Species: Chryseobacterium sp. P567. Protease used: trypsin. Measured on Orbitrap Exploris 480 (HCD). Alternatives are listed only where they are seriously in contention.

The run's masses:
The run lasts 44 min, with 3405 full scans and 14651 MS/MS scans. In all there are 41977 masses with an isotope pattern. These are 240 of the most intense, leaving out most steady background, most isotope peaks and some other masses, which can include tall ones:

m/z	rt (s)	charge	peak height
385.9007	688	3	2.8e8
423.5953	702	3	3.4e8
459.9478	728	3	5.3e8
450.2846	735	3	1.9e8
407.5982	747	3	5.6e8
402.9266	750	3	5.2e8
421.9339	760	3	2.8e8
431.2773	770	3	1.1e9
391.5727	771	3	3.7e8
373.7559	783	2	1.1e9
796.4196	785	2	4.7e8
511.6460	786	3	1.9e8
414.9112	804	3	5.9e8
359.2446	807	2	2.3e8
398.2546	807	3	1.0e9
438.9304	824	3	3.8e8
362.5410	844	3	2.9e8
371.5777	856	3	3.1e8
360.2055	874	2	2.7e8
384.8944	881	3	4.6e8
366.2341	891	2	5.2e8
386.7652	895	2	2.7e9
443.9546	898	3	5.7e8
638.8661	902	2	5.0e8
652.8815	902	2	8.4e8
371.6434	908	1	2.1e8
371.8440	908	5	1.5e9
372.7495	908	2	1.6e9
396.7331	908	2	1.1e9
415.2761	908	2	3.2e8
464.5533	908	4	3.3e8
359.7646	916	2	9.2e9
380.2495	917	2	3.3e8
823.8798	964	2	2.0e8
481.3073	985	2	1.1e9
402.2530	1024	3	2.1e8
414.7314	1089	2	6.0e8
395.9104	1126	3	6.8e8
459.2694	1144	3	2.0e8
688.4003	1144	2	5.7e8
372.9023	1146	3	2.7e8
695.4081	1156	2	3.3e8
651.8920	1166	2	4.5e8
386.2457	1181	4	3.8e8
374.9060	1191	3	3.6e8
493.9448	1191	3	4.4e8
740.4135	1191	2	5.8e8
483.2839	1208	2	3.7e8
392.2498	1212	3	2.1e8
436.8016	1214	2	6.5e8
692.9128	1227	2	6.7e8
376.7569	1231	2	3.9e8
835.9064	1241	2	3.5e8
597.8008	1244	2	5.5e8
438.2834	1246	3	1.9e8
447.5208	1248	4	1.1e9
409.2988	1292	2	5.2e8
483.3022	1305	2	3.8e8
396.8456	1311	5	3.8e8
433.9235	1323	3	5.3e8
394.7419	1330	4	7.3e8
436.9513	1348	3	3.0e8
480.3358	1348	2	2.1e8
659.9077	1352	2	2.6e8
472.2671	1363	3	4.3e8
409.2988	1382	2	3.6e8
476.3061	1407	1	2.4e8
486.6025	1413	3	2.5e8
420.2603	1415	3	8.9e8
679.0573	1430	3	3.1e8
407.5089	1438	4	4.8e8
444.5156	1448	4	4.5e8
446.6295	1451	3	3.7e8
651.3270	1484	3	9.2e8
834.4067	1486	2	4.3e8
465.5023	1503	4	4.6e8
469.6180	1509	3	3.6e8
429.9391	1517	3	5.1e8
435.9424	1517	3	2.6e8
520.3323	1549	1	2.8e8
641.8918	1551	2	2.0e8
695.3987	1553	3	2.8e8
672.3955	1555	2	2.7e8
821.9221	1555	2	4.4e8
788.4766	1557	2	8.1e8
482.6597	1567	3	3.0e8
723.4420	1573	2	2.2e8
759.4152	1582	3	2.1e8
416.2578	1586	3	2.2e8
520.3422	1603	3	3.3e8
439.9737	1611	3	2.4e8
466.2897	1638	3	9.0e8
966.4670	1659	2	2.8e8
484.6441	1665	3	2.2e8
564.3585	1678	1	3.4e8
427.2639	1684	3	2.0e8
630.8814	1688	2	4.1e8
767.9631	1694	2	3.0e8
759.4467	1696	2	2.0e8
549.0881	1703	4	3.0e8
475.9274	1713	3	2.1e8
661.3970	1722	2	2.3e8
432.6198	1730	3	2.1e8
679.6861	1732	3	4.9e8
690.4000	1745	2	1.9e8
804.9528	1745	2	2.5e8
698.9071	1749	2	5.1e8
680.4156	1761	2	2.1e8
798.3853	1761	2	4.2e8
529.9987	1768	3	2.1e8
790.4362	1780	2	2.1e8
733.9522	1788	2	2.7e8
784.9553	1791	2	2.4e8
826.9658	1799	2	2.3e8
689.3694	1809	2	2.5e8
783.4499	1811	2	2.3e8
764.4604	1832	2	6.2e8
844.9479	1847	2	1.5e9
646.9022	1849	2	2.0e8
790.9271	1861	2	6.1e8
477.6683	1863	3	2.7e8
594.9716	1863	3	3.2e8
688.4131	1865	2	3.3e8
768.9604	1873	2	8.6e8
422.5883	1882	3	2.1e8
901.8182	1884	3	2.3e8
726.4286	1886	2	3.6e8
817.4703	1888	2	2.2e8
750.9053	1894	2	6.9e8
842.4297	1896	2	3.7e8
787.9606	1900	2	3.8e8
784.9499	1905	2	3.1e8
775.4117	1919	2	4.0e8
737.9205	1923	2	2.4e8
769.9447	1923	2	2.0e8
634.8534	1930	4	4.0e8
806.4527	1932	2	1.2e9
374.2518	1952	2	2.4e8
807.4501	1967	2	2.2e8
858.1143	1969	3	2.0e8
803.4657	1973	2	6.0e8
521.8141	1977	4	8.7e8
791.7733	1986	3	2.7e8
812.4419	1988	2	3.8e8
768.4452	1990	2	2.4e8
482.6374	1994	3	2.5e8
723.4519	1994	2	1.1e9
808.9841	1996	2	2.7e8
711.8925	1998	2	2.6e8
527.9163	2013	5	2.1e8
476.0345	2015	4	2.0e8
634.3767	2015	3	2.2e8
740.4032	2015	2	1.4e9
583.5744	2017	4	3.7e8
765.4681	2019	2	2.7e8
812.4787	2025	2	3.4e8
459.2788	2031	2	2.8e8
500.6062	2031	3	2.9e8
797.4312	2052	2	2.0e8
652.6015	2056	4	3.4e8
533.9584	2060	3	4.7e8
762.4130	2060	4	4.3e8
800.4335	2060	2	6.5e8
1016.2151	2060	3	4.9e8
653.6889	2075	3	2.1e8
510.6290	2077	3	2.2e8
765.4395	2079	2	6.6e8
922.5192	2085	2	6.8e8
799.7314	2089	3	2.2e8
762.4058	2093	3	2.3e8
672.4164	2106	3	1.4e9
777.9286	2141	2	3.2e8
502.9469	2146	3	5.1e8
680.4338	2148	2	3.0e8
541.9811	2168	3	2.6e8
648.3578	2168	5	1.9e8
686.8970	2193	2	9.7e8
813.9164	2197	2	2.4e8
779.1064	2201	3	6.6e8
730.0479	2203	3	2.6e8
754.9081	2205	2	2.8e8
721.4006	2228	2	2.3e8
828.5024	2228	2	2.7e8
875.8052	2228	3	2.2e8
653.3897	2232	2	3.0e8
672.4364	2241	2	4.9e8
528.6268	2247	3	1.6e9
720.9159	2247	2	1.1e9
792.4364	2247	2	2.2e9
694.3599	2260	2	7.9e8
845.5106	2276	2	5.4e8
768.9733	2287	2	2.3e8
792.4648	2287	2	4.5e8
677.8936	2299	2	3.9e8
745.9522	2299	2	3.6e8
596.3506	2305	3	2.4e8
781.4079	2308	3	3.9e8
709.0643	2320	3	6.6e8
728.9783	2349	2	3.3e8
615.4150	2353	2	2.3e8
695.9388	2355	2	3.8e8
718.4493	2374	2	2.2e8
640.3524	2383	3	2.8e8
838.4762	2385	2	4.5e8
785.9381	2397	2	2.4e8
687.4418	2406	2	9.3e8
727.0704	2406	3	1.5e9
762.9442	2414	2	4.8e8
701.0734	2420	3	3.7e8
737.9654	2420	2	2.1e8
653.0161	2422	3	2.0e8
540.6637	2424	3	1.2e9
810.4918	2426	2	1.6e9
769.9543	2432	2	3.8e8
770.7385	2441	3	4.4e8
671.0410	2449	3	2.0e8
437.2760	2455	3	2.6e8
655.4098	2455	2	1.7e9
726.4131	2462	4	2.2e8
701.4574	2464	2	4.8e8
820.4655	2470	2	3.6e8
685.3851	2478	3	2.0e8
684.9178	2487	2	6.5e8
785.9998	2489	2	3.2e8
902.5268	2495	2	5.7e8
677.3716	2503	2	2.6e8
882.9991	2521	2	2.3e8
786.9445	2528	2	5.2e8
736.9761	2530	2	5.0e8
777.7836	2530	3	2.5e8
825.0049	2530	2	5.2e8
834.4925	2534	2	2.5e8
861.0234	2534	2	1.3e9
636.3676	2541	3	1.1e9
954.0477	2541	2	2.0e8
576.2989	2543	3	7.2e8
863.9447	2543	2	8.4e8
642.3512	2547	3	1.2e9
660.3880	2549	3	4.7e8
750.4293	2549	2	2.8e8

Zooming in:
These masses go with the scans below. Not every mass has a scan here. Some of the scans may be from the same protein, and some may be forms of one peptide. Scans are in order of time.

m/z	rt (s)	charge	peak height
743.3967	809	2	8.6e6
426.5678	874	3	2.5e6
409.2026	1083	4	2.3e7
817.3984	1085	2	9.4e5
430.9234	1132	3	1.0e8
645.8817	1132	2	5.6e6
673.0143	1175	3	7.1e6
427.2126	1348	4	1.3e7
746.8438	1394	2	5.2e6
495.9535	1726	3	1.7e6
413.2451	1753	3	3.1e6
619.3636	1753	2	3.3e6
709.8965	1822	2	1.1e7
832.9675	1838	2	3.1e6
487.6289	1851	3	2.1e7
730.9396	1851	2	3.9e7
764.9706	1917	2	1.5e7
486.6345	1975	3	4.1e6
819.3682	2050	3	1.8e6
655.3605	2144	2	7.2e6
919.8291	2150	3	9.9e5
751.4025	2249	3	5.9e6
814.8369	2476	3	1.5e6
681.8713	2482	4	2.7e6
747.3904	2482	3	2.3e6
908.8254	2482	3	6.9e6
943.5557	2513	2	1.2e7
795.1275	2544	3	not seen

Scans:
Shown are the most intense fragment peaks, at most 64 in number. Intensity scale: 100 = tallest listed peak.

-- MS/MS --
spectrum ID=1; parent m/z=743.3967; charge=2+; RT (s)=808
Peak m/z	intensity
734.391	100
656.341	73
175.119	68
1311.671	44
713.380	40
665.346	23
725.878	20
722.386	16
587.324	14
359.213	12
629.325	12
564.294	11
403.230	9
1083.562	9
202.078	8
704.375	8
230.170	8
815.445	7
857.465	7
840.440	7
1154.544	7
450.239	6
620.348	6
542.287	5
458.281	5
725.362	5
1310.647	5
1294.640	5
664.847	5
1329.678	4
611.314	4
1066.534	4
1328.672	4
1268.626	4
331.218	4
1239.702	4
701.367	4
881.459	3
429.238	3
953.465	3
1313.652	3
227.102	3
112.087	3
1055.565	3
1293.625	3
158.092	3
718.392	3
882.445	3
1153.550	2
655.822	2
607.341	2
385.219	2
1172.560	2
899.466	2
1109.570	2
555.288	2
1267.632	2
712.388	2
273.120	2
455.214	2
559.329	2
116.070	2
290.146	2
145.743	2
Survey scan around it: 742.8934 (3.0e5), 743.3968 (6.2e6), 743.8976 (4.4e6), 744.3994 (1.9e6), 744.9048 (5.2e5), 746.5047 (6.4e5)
Interpretation: (tmt)-EVENRPEIDR (near certain)
Peak labels: precursor-H2O 2+ 734.391, b9 2+ 656.341, y1 175.119, b9 1311.671, b3 587.324, b1 359.213, y5 629.325, y9 2+ 564.294, y3 403.230, b7 1083.562, whole tag 230.170, b5 857.465, b5-NH3 840.440, y7 2+ 450.239, b7 2+ 542.287, b2 458.281, b9-NH3 1294.640, y5-H2O 611.314, b7-NH3 1066.534, a1 331.218, b4 701.367, y7-H2O 881.459, b5 2+ 429.238, int(PE) 227.102, imm(R-NH3) 112.087, a7 1055.565, y1-NH3 158.092, y7-NH3 882.445, y3-H2O 385.219, y7 899.466, y9-H2O 1109.570, y9-H2O 2+ 555.288, y2-NH3 273.120, int(PEID) 455.214, a3 559.329, y2 290.146

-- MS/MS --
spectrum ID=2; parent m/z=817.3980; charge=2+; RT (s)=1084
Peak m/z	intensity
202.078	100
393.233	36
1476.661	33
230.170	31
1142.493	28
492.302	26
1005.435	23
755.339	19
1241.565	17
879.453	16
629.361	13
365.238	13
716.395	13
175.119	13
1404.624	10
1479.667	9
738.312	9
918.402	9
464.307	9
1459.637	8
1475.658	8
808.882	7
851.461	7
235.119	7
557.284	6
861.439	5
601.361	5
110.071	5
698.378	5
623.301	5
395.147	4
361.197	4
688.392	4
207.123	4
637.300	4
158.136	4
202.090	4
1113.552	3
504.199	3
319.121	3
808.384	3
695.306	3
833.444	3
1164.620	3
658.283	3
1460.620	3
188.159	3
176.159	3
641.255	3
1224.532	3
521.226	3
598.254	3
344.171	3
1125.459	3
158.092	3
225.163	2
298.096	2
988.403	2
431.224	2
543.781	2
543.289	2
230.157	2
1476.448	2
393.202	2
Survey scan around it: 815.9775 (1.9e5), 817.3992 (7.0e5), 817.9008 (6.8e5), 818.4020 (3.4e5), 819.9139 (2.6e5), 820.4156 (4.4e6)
Interpretation: (tmt)-YVHSYPHC(cam)WR (near certain)
Peak labels: b1 393.233, whole tag 230.170, y8 1142.493, b2 492.302, y7 1005.435, y5 755.339, y9 1241.565, b5 879.453, b3 629.361, a1 365.238, b4 716.395, y1 175.119, y5-NH3 738.312, y6 918.402, a2 464.307, precursor-NH3 2+ 808.882, a5 851.461, int(PH) 235.119, b7 2+ 557.284, b5-H2O 861.439, a3 601.361, imm(H) 110.071, b4-H2O 698.378, int(PHC(cam)) 395.147, y2 361.197, a4 688.392, int(PH-CO) 207.123, b8 2+ 637.300, b7 1113.552, y3-NH3 504.199, precursor-H2O 2+ 808.384, y4 658.283, y4-NH3 641.255, y9-NH3 1224.532, y3 521.226, y2-NH3 344.171, y8-NH3 1125.459, y1-NH3 158.092, int(HC(cam)) 298.096, y7-NH3 988.403, b5-H2O 2+ 431.224

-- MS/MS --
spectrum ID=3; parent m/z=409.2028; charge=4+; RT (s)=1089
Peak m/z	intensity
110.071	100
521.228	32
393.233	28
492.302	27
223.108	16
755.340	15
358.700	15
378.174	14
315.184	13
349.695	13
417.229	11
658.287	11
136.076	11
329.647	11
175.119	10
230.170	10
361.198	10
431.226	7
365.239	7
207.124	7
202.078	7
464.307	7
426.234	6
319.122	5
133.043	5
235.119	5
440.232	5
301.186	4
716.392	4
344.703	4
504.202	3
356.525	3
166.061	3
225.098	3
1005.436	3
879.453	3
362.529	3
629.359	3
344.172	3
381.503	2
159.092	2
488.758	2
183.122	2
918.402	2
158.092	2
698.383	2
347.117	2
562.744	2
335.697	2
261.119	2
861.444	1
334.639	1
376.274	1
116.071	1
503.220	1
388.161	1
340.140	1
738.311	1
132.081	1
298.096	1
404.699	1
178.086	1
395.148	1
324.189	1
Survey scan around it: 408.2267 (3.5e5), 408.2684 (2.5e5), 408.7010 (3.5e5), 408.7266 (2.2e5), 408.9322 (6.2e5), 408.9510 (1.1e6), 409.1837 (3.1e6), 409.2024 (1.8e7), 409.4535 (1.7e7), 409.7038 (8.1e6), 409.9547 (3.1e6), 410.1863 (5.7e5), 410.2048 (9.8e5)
Same neutral mass as scan 2, in a different charge state and at about the same time. Recurring here: that scan's b5, y1, y2, y3, y4, y5, y6 and y7.
Interpretation: (tmt)-YVHSYPHC(cam)WR (near certain)
Peak labels: imm(H) 110.071, y3 521.228, b1 393.233, b2 492.302, y5 755.340, b4 2+ 358.700, y5 2+ 378.174, b3 2+ 315.184, b4-H2O 2+ 349.695, y4 658.287, imm(Y) 136.076, y4 2+ 329.647, y1 175.119, whole tag 230.170, y2 361.198, b5-H2O 2+ 431.226, a1 365.239, int(PH-CO) 207.124, a2 464.307, int(C(cam)W-CO) 319.122, imm(C(cam)) 133.043, int(PH) 235.119, b5 2+ 440.232, b4 716.392, y3-NH3 504.202, int(HS) 225.098, y7 1005.436, b5 879.453, b3 629.359, y2-NH3 344.172, y8 3+ 381.503, imm(W) 159.092, b6 2+ 488.758, y6 918.402, y1-NH3 158.092, b4-H2O 698.383, int(C(cam)W) 347.117, y8-H2O 2+ 562.744, y3 2+ 261.119, b5-H2O 861.444, y7 2+ 503.220, int(HSY) 388.161, y5-NH3 738.311, int(HC(cam)) 298.096, precursor-H2O 4+ 404.699, int(PHC(cam)) 395.148

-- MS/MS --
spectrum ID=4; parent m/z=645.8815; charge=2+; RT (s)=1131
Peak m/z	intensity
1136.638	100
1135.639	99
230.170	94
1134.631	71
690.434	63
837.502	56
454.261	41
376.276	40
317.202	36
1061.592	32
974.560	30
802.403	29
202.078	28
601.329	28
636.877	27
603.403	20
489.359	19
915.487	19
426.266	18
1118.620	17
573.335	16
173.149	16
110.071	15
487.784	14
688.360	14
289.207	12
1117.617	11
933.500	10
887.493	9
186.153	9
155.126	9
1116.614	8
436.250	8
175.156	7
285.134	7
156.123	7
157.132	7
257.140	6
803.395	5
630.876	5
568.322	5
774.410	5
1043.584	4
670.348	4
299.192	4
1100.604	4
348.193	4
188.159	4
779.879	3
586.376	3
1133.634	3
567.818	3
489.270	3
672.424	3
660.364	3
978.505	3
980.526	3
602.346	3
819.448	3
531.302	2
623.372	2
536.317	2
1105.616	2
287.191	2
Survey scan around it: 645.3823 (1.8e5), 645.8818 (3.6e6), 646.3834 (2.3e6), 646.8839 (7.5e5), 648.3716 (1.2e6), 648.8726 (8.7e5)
Interpretation: (tmt)-SHFSNLK(tmt) (near certain)
Peak labels: whole tag 230.170, y4 690.434, y5 837.502, b2 454.261, y1 376.276, b1 317.202, y6 974.560, b5 802.403, b3 601.329, precursor-H2O 2+ 636.877, y3 603.403, y2 489.359, b6 915.487, a2 426.266, a3 573.335, imm(H) 110.071, y6 2+ 487.784, b4 688.360, a1 289.207, a6 887.493, b2-H2O 436.250, int(HF) 285.134, int(HF-CO) 257.140, a5 774.410, b4-H2O 670.348, y3-NH3 586.376, y4-H2O 672.424, a4 660.364

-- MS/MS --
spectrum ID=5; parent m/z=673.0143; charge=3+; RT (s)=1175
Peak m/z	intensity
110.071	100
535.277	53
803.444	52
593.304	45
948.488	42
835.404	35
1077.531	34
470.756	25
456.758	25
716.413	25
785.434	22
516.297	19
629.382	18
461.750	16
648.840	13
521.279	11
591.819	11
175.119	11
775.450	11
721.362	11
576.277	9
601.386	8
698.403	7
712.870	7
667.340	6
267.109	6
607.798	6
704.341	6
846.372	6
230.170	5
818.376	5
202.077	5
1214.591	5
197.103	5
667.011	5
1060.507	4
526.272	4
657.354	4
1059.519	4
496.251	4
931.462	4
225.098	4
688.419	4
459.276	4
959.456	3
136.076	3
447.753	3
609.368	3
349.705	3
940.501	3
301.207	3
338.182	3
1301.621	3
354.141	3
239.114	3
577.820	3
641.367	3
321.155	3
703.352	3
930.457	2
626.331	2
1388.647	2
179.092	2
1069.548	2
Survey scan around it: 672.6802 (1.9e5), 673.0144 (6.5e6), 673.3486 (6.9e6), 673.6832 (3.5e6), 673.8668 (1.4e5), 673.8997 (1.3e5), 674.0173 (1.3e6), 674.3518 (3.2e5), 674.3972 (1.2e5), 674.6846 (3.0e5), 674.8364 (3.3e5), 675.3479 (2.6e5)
Interpretation: (tmt)-AGTGLSSHELNQPGTYR (near certain)
Peak labels: imm(H) 110.071, b9 2+ 535.277, b7 803.444, y5 593.304, y8 948.488, y7 835.404, y9 1077.531, b8 2+ 470.756, b6 716.413, b7-H2O 785.434, b4 516.297, b5 629.382, b8-H2O 2+ 461.750, b11 2+ 648.840, b10 2+ 591.819, y1 175.119, a7 775.450, y6 721.362, y5-NH3 576.277, a5 601.386, b6-H2O 698.403, b12 2+ 712.870, precursor-NH3 3+ 667.340, int(HE) 267.109, y10 2+ 607.798, y6-NH3 704.341, whole tag 230.170, y7-NH3 818.376, y10 1214.591, int(SH-CO) 197.103, precursor-H2O 3+ 667.011, y9-NH3 1060.507, b9-H2O 2+ 526.272, y9-H2O 1059.519, y4 496.251, y8-NH3 931.462, int(SH) 225.098, a6 688.419, b3 459.276, imm(Y) 136.076, b8 940.501, b1 301.207, y2 338.182, y11 1301.621, int(SHE) 354.141, int(HE-CO) 239.114, y2-NH3 321.155, y6-H2O 703.352, y12 1388.647, b9 1069.548

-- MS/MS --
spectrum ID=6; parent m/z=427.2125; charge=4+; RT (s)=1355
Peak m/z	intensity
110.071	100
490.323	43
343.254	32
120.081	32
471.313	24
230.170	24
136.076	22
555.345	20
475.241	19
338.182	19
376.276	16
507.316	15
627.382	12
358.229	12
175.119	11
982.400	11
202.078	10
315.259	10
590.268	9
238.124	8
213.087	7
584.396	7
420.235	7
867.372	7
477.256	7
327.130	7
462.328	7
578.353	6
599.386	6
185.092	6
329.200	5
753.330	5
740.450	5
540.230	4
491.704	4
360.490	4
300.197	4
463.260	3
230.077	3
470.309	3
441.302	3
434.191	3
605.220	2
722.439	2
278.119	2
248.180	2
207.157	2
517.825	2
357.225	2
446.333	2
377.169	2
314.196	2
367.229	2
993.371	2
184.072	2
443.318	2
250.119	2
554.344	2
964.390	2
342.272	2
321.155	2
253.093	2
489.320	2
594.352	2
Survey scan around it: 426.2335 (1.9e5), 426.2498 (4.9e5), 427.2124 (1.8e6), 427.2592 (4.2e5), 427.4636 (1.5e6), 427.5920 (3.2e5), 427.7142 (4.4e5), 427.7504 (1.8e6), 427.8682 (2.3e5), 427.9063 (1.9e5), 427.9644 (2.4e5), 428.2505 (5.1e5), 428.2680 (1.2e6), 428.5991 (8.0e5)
Interpretation: (tmt)-IFHPDNYDHYR (near certain)
Peak labels: imm(H) 110.071, b2 490.323, b1 343.254, imm(F) 120.081, whole tag 230.170, imm(Y) 136.076, y3 475.241, y2 338.182, b3 627.382, y1 175.119, y7 982.400, a1 315.259, y4 590.268, y3 2+ 238.124, int(PD) 213.087, b5 2+ 420.235, y6 867.372, b6 2+ 477.256, int(PDN) 327.130, a2 462.328, a3 599.386, int(PD-CO) 185.092, y5 753.330, y8 2+ 540.230, y7 2+ 491.704, y8 3+ 360.490, int(DN) 230.077, y6 2+ 434.191, int(PDNYD) 605.220, y5 2+ 377.169, b3 2+ 314.196, y7-H2O 964.390, y2-NH3 321.155, int(DH) 253.093

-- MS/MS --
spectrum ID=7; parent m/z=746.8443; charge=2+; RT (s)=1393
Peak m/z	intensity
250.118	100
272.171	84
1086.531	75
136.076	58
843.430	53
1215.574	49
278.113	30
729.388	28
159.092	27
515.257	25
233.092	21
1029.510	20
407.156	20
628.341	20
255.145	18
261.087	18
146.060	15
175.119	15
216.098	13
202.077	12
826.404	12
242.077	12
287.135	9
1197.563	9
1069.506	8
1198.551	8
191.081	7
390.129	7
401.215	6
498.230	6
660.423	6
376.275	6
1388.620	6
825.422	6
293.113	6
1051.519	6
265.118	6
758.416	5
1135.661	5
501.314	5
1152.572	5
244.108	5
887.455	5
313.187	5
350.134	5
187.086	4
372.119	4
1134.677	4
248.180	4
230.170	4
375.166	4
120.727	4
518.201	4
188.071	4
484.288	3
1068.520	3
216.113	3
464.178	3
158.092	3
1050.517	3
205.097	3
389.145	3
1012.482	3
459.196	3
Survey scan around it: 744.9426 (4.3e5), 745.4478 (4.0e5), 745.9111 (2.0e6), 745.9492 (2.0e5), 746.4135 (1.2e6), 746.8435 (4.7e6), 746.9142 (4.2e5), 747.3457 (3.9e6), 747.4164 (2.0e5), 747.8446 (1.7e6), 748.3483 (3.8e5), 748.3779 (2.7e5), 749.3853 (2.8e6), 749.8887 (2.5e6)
Interpretation: NYEGWNTINEPR (near certain)
Peak labels: a2 250.118, y2 272.171, y9 1086.531, imm(Y) 136.076, y7 843.430, y10 1215.574, b2 278.113, y6 729.388, imm(W) 159.092, y4 515.257, y8 1029.510, b3 407.156, y5 628.341, y2-NH3 255.145, b2-NH3 261.087, y1 175.119, int(NT) 216.098, y7-NH3 826.404, y10-H2O 1197.563, y9-NH3 1069.506, y10-NH3 1198.551, b3-NH3 390.129, y3 401.215, y4-NH3 498.230, y7-H2O 825.422, int(YE) 293.113, int(YE-CO) 265.118, int(GW) 244.108, int(YEG) 350.134, y9-H2O 1068.520, int(GW-CO) 216.113, b4 464.178, y1-NH3 158.092, b3-H2O 389.145, y8-NH3 1012.482, int(GWNT) 459.196

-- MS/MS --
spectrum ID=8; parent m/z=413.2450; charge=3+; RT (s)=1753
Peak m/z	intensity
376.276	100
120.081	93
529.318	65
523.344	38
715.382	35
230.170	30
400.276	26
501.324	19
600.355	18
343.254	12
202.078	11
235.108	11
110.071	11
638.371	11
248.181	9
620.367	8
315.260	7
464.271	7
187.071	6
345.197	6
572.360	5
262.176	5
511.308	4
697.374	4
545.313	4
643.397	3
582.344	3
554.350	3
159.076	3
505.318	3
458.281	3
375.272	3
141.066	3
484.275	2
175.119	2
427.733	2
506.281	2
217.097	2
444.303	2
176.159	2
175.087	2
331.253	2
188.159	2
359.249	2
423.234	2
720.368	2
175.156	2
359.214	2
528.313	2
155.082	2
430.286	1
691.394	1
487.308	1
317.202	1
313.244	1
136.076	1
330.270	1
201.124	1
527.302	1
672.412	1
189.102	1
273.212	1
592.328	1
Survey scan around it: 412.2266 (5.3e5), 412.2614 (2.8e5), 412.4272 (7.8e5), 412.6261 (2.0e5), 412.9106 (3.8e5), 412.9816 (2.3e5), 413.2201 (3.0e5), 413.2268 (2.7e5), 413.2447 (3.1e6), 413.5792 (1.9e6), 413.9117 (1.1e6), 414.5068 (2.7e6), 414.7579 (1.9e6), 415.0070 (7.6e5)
Interpretation: (tmt)-LGEADFK(tmt) (near certain)
Peak labels: y1 376.276, imm(F) 120.081, b3 529.318, y2 523.344, b5 715.382, whole tag 230.170, b2 400.276, a3 501.324, b4 600.355, b1 343.254, y3 638.371, y3-H2O 620.367, a1 315.260, int(GE) 187.071, a4 572.360, y2 2+ 262.176, b3-H2O 511.308, b5-H2O 697.374, b4-H2O 582.344, int(GE-CO) 159.076, y1-NH3 359.249, y4-H2O 691.394

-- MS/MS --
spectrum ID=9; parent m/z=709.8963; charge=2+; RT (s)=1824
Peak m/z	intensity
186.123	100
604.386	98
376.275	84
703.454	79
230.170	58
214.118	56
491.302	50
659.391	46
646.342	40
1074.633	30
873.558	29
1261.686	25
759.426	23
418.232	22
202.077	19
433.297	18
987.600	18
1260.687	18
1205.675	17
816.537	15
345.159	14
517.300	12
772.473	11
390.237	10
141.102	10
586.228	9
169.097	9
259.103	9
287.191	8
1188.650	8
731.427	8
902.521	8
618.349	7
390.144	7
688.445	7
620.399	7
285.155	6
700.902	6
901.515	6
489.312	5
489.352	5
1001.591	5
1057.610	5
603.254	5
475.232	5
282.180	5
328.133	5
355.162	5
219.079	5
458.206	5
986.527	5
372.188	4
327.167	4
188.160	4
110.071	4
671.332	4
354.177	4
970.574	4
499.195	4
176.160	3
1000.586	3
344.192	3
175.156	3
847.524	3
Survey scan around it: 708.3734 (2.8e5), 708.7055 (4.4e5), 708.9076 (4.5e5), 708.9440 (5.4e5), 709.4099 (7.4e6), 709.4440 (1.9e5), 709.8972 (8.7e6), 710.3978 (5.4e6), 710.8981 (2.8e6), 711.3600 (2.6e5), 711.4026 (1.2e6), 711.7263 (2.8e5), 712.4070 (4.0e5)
Interpretation: NVMSNGLVLDK(tmt) (near certain)
Peak labels: a2 186.123, y3 604.386, y1 376.275, y4 703.454, whole tag 230.170, b2 214.118, y2 491.302, y8 1074.633, y6 873.558, y7 987.600, y9 1205.675, y5 816.537, b3 345.159, b6-NH3 586.228, int(SNG) 259.103, y9-NH3 1188.650, int(MSNG) 390.144, int(NGL) 285.155, y8-NH3 1057.610, b6 603.254, b3-NH3 328.133, int(MS) 219.079, int(SNGL) 372.188, y7-NH3 970.574

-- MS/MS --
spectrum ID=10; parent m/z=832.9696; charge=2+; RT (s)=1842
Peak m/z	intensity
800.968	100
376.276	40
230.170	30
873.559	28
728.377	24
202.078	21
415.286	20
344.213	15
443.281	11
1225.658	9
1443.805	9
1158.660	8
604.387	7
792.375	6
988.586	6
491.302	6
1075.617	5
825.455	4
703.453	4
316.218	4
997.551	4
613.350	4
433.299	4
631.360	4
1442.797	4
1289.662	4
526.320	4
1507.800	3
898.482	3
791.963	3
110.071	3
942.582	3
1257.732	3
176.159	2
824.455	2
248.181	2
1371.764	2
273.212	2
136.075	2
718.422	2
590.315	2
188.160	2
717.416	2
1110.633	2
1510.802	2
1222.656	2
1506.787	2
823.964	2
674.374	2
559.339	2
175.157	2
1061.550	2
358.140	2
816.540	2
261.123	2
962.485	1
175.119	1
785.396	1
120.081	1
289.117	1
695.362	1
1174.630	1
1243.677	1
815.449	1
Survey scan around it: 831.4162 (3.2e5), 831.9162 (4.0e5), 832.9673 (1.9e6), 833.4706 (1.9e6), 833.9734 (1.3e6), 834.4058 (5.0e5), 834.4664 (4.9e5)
Against scan 9, the neutral mass is about 246.15 Da heavier. Shared peaks include scan 9's y1, y2, y3, y4, y5 and y6.
Interpretation: (tmt)-NVM(ox)SN(deam)GLVLDK(tmt) (near certain)
Peak labels: precursor-CH4SO 2+ 800.968, y1 376.276, whole tag 230.170, y6 873.559, b5-CH4SO 728.377, a2 415.286, b1 344.213, b2 443.281, b10-CH4SO 1225.658, y9-CH4SO 1158.660, y3 604.387, b5 792.375, y7 988.586, y2 491.302, y8 1075.617, y4 703.453, a1 316.218, b8-CH4SO 997.551, b4-CH4SO 613.350, b10 1289.662, b3-CH4SO 526.320, b7-CH4SO 898.482, y10-CH4SO 1257.732, precursor-NH3 2+ 824.455, b3 590.315, b9-CH4SO 1110.633, y9 1222.656, precursor-H2O 2+ 823.964, b8 1061.550, y5 816.540, b7 962.485, b6-CH4SO 785.396, b9 1174.630

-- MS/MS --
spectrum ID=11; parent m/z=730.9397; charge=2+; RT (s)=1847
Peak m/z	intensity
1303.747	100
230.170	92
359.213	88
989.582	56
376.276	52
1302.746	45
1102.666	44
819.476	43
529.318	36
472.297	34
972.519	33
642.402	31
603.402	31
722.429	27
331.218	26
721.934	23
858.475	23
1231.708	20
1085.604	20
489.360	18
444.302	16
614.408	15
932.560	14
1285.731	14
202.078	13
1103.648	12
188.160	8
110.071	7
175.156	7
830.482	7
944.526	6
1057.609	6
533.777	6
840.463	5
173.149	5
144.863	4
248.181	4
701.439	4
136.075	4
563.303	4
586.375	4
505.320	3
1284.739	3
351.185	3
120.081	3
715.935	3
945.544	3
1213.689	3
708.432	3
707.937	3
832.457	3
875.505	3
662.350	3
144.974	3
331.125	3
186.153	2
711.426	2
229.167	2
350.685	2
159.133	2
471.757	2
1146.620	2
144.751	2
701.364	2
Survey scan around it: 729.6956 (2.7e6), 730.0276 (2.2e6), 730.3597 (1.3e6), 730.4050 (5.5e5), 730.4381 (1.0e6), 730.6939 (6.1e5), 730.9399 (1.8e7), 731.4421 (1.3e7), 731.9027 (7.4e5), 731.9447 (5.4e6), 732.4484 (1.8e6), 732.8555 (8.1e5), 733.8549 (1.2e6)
Interpretation: (tmt)-EIGLSENLK(tmt) (near certain)
Peak labels: whole tag 230.170, b1 359.213, y7 989.582, y1 376.276, y8 1102.666, y5 819.476, b3 529.318, b2 472.297, b7 972.519, b4 642.402, y3 603.402, precursor-NH3 2+ 722.429, a1 331.218, precursor-H2O 2+ 721.934, b6 858.475, b8 1085.604, y2 489.360, a2 444.302, a4 614.408, y6 932.560, a6 830.482, a7 944.526, a8 1057.609, b6-H2O 840.463, y3-NH3 586.375, int(SEN) 331.125, b5-H2O 711.426

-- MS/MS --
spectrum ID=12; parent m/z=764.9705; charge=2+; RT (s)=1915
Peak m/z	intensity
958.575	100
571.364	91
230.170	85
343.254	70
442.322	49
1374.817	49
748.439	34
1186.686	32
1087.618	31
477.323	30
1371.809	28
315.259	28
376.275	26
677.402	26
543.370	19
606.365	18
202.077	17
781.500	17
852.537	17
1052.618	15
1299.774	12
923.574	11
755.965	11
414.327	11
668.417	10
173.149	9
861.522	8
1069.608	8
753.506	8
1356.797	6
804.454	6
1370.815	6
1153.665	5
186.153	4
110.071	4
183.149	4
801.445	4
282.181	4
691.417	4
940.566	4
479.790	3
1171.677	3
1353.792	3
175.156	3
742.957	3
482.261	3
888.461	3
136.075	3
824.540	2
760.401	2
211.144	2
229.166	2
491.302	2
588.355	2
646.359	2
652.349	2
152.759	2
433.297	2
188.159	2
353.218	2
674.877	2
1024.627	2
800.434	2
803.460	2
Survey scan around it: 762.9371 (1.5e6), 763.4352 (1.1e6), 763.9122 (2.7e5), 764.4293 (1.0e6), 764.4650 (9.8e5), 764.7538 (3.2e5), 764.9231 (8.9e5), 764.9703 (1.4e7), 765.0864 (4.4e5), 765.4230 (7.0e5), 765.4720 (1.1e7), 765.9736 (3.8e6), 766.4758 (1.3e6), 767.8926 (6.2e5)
Interpretation: (tmt)-LVEPIAAETK(tmt) (near certain)
Peak labels: y7 958.575, b3 571.364, whole tag 230.170, b1 343.254, b2 442.322, y5 748.439, y9 1186.686, y8 1087.618, y2 477.323, a1 315.259, y1 376.275, y4 677.402, a3 543.370, y3 606.365, b5 781.500, b6 852.537, b8 1052.618, b7 923.574, precursor-H2O 2+ 755.965, a2 414.327, b4 668.417, y6 861.522, y8-H2O 1069.608, a5 753.506, b9 1153.665, int(PI-CO) 183.149, int(PIA) 282.181, y7-H2O 940.566, y7 2+ 479.790, int(PIAAE) 482.261, a6 824.540, int(PI) 211.144, y3-H2O 588.355, int(PIAA) 353.218, a8 1024.627

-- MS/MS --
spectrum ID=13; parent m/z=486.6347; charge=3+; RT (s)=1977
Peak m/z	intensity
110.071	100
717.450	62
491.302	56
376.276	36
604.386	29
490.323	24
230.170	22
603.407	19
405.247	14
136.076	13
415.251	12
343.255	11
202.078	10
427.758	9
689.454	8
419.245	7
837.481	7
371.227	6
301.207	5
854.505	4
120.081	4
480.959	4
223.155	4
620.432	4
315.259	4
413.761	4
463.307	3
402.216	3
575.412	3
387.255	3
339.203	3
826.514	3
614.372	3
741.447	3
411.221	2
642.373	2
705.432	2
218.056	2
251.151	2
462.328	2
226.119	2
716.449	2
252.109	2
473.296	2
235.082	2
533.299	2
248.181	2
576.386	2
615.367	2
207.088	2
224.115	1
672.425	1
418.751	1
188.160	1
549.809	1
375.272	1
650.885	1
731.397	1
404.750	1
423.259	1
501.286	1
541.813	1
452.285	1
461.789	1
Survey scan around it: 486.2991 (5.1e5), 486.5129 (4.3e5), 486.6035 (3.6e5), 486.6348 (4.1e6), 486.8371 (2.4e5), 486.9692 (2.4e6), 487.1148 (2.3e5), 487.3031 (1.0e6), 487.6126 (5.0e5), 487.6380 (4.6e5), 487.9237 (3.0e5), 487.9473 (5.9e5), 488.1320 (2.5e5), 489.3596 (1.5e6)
Interpretation: (tmt)-LFLNHIDK(tmt) (near certain)
Peak labels: imm(H) 110.071, b4 717.450, y2 491.302, y1 376.276, y3 604.386, b2 490.323, whole tag 230.170, b3 603.407, b1 343.255, b5 2+ 427.758, a4 689.454, b5-NH3 2+ 419.245, b5-NH3 837.481, y4 2+ 371.227, b5 854.505, imm(F) 120.081, precursor-NH3 3+ 480.959, int(HI-CO) 223.155, a1 315.259, a3 575.412, a5 826.514, y4 741.447, int(HI) 251.151, a2 462.328, int(NH) 252.109, y2-H2O 473.296, b7-NH3 2+ 533.299, int(NH-CO) 224.115, b5-H2O 2+ 418.751, y7-NH3 2+ 549.809, b7 2+ 541.813

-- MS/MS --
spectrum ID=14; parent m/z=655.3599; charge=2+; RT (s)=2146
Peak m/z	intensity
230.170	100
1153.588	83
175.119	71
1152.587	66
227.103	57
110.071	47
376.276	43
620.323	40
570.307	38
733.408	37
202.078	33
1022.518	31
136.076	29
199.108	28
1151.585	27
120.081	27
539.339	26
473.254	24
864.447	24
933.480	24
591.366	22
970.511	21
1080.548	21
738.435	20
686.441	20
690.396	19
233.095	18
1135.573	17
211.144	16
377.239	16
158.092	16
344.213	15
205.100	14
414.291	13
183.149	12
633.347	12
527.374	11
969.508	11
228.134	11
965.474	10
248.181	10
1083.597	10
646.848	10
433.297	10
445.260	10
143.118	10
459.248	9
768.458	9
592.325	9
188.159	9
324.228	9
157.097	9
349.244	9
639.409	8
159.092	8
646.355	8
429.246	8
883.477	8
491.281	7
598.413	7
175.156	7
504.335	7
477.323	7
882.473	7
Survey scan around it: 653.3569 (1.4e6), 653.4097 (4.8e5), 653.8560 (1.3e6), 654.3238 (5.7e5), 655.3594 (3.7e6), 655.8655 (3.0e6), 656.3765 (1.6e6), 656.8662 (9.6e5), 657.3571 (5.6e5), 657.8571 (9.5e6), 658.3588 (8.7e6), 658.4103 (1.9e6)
Interpretation: (tmt)-FNELMTGIR (near certain)
Peak labels: whole tag 230.170, y1 175.119, b3 620.323, b4 733.408, b7 1022.518, imm(F) 120.081, b5 864.447, y8 933.480, y6 690.396, b1 377.239, y1-NH3 158.092, precursor-NH3 2+ 646.848, a3 592.325, a1 349.244, precursor-H2O 2+ 646.355, y4-NH3 429.246, b2 491.281

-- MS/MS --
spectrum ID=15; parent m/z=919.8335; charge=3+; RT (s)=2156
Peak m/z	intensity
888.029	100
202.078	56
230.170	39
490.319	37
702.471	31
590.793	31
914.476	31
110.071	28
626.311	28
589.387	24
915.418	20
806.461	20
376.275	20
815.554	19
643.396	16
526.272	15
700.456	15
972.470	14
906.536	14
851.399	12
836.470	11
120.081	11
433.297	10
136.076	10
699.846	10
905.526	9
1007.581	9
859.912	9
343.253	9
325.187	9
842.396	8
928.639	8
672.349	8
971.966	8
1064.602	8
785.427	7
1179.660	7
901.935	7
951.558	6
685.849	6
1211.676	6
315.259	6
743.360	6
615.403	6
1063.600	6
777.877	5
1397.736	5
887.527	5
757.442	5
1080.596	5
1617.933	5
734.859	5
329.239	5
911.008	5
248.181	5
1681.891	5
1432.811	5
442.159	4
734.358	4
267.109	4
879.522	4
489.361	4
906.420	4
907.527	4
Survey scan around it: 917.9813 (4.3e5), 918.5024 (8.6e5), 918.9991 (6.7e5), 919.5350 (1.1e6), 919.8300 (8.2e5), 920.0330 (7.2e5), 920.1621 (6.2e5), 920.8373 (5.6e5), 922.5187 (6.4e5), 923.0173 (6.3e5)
Interpretation: (tmt)-GSSPNIEHEAFSSEQIILVGGK(tmt) (near certain)
Peak labels: whole tag 230.170, y3 490.319, y5 702.471, b9 2+ 590.793, b7 914.476, imm(H) 110.071, b10 2+ 626.311, y4 589.387, y1 376.275, y6 815.554, b8 2+ 526.272, b16 2+ isotope 972.470, b14 2+ 851.399, imm(F) 120.081, y2 433.297, b11 2+ 699.846, int(PNI) 325.187, b14-H2O 2+ 842.396, y7 928.639, b5 672.349, b16 2+ 971.966, b6 785.427, b12 2+ 743.360, b13-H2O 2+ 777.877, a6 757.442, b12-H2O 2+ isotope 734.859, b12-H2O 2+ 734.358, int(EH) 267.109, b15-H2O 2+ 906.420

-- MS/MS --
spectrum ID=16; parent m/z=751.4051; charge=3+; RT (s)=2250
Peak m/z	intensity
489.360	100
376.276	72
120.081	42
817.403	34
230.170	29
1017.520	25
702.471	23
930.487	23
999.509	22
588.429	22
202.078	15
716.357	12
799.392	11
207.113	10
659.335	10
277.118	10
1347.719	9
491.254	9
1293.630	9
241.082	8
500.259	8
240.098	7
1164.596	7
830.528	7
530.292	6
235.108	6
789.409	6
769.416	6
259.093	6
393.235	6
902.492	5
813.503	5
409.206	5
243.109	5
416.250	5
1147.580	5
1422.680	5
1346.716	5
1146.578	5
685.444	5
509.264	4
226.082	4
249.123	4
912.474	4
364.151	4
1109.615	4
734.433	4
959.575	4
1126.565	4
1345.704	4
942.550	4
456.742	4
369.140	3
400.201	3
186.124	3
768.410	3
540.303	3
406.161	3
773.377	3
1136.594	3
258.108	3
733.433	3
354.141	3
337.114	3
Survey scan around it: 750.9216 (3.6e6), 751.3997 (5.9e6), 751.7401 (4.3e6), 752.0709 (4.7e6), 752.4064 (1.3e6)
Interpretation: (tmt)-WNEGTLSFEEQNVIK(tmt) (near certain)
Peak labels: y2 489.360, y1 376.276, imm(F) 120.081, b5 817.403, whole tag 230.170, b7 1017.520, y4 702.471, b6 930.487, b7-H2O 999.509, y3 588.429, b4 716.357, b5-H2O 799.392, int(SF-CO) 207.113, b3 659.335, int(FE) 277.118, b9 1293.630, int(EE-H2O) 241.082, int(EQ-H2O) 240.098, b8 1164.596, y5 830.528, b2 530.292, int(SF) 235.108, a5 789.409, int(EE) 259.093, a6 902.492, y5-NH3 813.503, int(QN) 243.109, b1 416.250, b8-H2O isotope 1147.580, b10 1422.680, b8-H2O 1146.578, y4-NH3 685.444, int(FE-CO) 249.123, b6-H2O 912.474, int(SFE) 364.151, y6 959.575, y6-NH3 942.550, int(FEE) 406.161, a8 1136.594, int(EQ) 258.108

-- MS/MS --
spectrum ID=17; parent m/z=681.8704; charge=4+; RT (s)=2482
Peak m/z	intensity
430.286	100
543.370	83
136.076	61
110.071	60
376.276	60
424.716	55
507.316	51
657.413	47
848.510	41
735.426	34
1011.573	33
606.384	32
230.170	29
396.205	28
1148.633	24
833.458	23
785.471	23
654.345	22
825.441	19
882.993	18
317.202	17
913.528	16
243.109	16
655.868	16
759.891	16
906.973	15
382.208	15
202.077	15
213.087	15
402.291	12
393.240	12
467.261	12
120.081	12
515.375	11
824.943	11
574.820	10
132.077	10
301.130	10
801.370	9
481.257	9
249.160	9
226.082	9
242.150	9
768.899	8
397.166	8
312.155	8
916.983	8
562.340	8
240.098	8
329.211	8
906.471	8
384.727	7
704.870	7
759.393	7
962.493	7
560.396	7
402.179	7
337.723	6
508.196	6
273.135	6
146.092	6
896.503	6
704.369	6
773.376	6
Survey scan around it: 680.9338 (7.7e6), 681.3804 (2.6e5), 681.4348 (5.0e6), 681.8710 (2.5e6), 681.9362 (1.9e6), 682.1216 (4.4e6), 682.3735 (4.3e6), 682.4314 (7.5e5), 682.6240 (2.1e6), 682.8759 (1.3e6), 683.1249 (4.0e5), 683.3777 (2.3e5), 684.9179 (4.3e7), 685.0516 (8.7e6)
Interpretation: (tmt)-SLINQQYLQC(cam)VHYLEVMK(tmt) (near certain)
Peak labels: b2 430.286, b3 543.370, imm(Y) 136.076, imm(H) 110.071, y1 376.276, y2 507.316, b4 657.413, y5 848.510, y4 735.426, y6 1011.573, y3 606.384, whole tag 230.170, y7 1148.633, b5 785.471, y11 2+ isotope 825.441, b1 317.202, b6 913.528, int(NQ) 243.109, y10-NH3 2+ 759.891, y12 2+ isotope 906.973, a2 402.291, a3 515.375, y11 2+ 824.943, y7 2+ 574.820, int(HY) 301.130, int(LQ) 242.150, int(C(cam)VH) 397.166, y12 2+ 906.471, y9 2+ isotope 704.870, y10-H2O 2+ 759.393, int(LQC(cam)) 402.179, int(HY-CO) 273.135, b6-NH3 896.503, y9 2+ 704.369

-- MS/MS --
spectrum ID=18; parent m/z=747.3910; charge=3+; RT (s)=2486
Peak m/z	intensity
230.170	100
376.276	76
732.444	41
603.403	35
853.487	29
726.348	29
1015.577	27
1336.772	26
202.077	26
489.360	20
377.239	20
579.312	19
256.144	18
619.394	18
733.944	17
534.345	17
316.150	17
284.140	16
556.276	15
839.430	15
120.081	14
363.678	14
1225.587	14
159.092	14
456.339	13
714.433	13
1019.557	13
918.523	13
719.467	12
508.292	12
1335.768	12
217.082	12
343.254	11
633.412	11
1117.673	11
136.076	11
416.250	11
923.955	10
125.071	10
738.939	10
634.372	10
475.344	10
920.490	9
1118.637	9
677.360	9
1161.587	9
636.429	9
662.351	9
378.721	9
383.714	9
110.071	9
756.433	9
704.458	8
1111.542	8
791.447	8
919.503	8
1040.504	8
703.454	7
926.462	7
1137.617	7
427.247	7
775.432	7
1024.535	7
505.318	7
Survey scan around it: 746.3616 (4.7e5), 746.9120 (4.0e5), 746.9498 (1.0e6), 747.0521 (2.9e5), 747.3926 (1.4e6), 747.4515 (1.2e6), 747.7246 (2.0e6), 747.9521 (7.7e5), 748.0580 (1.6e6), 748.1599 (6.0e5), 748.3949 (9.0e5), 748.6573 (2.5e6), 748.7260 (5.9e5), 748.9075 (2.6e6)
Interpretation: (tmt)-WYM(ox)ISNANPWENLK(tmt) (near certain)
Peak labels: whole tag 230.170, y1 376.276, y4 732.444, y3 603.403, b3 726.348, y6 1015.577, y2 489.360, b2 579.312, b4 839.430, b8 1225.587, imm(W) 159.092, y4-H2O 714.433, y5 918.523, y6 2+ 508.292, imm(Y) 136.076, b1 416.250, b8-CH4SO 1161.587, b3-CH4SO 662.351, b7 1111.542, b6 1040.504, b5 926.462, b4-CH4SO 775.432

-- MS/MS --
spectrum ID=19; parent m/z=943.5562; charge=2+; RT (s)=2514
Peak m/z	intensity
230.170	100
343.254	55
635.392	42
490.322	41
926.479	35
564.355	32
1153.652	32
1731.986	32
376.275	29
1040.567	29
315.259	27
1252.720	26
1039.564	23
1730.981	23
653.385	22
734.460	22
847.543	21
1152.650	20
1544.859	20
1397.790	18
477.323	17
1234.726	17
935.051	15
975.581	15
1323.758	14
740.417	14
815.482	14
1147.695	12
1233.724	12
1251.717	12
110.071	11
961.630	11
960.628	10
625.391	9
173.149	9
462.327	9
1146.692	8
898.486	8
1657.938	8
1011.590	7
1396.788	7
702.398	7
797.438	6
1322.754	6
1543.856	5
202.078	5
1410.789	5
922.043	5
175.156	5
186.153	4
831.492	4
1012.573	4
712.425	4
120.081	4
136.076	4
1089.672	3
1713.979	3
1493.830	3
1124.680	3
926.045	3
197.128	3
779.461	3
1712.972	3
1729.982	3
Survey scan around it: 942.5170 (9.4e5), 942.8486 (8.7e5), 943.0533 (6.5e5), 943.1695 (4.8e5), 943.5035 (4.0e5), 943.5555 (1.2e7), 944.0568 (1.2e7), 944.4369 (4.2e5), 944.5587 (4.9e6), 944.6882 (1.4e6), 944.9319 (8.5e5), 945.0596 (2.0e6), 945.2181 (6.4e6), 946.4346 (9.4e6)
Interpretation: (tmt)-LFYSGEILVASTK(tmt) (near certain)
Peak labels: whole tag 230.170, b1 343.254, y4 635.392, b2 490.322, b6 926.479, y3 564.355, y1 376.275, b7 isotope 1040.567, a1 315.259, b7 1039.564, b3 653.385, y5 734.460, y6 847.543, b8 1152.650, y2 477.323, y10 isotope 1234.726, b4 740.417, y10 1233.724, b9 1251.717, y7 isotope 961.630, y7 960.628, a3 625.391, a2 462.327, y9 1146.692, a6 898.486, y11 1396.788, b5 797.438, b10 1322.754, y12 1543.856, a4 712.425, imm(F) 120.081, imm(Y) 136.076, y8 1089.672

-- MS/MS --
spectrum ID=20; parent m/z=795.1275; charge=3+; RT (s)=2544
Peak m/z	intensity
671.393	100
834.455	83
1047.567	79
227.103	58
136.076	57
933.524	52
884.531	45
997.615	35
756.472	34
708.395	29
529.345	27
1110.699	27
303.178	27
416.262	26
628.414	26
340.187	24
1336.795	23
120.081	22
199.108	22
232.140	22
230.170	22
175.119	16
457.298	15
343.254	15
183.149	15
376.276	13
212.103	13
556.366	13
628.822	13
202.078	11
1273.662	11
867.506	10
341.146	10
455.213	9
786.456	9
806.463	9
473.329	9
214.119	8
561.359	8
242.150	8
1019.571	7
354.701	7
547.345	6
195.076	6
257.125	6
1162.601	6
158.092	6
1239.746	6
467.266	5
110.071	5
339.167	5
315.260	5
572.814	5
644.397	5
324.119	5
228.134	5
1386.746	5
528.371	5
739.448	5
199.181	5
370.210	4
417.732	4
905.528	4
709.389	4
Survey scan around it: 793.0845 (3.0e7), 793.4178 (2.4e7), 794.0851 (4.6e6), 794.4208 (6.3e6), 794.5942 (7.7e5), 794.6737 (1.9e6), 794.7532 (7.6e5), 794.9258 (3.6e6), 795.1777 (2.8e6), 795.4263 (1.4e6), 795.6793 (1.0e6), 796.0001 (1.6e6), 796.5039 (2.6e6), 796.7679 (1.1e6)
Interpretation: (tmt)-INVDYVNPELLQQVLLAGR (very likely)
Peak labels: b4 671.393, b5 834.455, b7 1047.567, int(PE) 227.103, imm(Y) 136.076, b6 933.524, y8 884.531, y9 997.615, y7 756.472, y5 529.345, y10 1110.699, y3 303.178, y4 416.262, y6 628.414, int(PEL) 340.187, y12 1336.795, int(PE-CO) 199.108, y2 232.140, whole tag 230.170, y1 175.119, b2 457.298, b1 343.254, int(NP) 212.103, b3 556.366, b9 1273.662, y8-NH3 867.506, int(NPE) 341.146, a5 806.463, int(NV) 214.119, int(LQ) 242.150, a7 1019.571, y10-NH3 2+ 547.345, int(QQ) 257.125, y1-NH3 158.092, y11 1239.746, a1 315.260, int(QV) 228.134, b10 1386.746, a3 528.371, y7-NH3 739.448, int(LQQ) 370.210, a6 905.528, int(PELLQQ) 709.389

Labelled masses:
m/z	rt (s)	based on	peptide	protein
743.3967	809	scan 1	(tmt)-EVENRPEIDR	ileS
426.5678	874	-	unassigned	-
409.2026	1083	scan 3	(tmt)-YVHSYPHC(cam)WR	ileS
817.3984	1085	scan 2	(tmt)-YVHSYPHC(cam)WR	ileS
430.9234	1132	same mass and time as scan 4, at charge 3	(tmt)-SHFSNLK(tmt)	Decarboxylase (A0A411DMT8)
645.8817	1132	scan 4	(tmt)-SHFSNLK(tmt)	Decarboxylase (A0A411DMT8)
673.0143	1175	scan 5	(tmt)-AGTGLSSHELNQPGTYR	ileS
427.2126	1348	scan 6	(tmt)-IFHPDNYDHYR	Decarboxylase (A0A411DMT8)
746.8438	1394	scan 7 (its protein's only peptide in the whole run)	NYEGWNTINEPR	DUF4835 family protein (A0A411DPA6) (rests on one peptide)
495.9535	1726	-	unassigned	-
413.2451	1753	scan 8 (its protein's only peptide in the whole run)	(tmt)-LGEADFK(tmt)	Acyl carrier protein (A0A1Z3W662) (rests on one peptide)
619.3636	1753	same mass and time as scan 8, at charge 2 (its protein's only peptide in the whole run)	(tmt)-LGEADFK(tmt)	Acyl carrier protein (A0A1Z3W662) (rests on one peptide)
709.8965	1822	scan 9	NVMSNGLVLDK(tmt)	ileS
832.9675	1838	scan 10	(tmt)-NVM(ox)SN(deam)GLVLDK(tmt)	ileS
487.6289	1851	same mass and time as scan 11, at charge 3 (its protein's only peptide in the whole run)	(tmt)-EIGLSENLK(tmt)	Arginase (A0A1Z3W5K8) (rests on one peptide)
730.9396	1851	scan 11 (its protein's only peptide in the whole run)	(tmt)-EIGLSENLK(tmt)	Arginase (A0A1Z3W5K8) (rests on one peptide)
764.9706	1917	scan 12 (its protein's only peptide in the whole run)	(tmt)-LVEPIAAETK(tmt)	groES (rests on one peptide)
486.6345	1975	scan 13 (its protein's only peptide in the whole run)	(tmt)-LFLNHIDK(tmt)	rlmH (rests on one peptide)
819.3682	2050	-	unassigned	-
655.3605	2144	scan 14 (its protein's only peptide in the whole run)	(tmt)-FNELMTGIR	Acriflavine resistance protein B (A0A0N0ZUF6) (rests on one peptide)
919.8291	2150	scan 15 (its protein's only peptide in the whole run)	(tmt)-GSSPNIEHEAFSSEQIILVGGK(tmt)	LysR family transcriptional regulator (A0A411DQ74) (rests on one peptide)
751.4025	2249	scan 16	(tmt)-WNEGTLSFEEQNVIK(tmt)	a variant or close relative of AAA family ATPase (A0A411DPN1)
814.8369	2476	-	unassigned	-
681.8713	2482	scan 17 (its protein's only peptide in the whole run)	(tmt)-SLINQQYLQC(cam)VHYLEVMK(tmt)	DinB family protein (A0A411DPV2) (rests on one peptide)
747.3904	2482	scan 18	(tmt)-WYM(ox)ISNANPWENLK(tmt)	ileS
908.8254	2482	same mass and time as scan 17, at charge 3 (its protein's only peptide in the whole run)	(tmt)-SLINQQYLQC(cam)VHYLEVMK(tmt)	DinB family protein (A0A411DPV2) (rests on one peptide)
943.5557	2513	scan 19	(tmt)-LFYSGEILVASTK(tmt)	Decarboxylase (A0A411DMT8)
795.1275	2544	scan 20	(tmt)-INVDYVNPELLQQVLLAGR	AAA family ATPase (A0A411DPN1)

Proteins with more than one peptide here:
- Scans 1, 2, 3, 5, 9, 10 and 18: 5 peptides of Isoleucine--tRNA ligase (ileS, A0A411DNW4, Chryseobacterium indologenes). These scans cover residues 186-202, 450-459, 669-679, 708-721 and 760-769 of its 1131 residues.
- Scans 4, 6 and 19: 3 peptides of Decarboxylase (EU348_10550, A0A411DMT8, Chryseobacterium indologenes). These scans cover residues 26-36, 213-219 and 457-469 of its 508 residues.
- Scans 16 and 20: 2 peptides of AAA family ATPase (EU348_14475, A0A411DPN1, Chryseobacterium indologenes) or of its close relatives.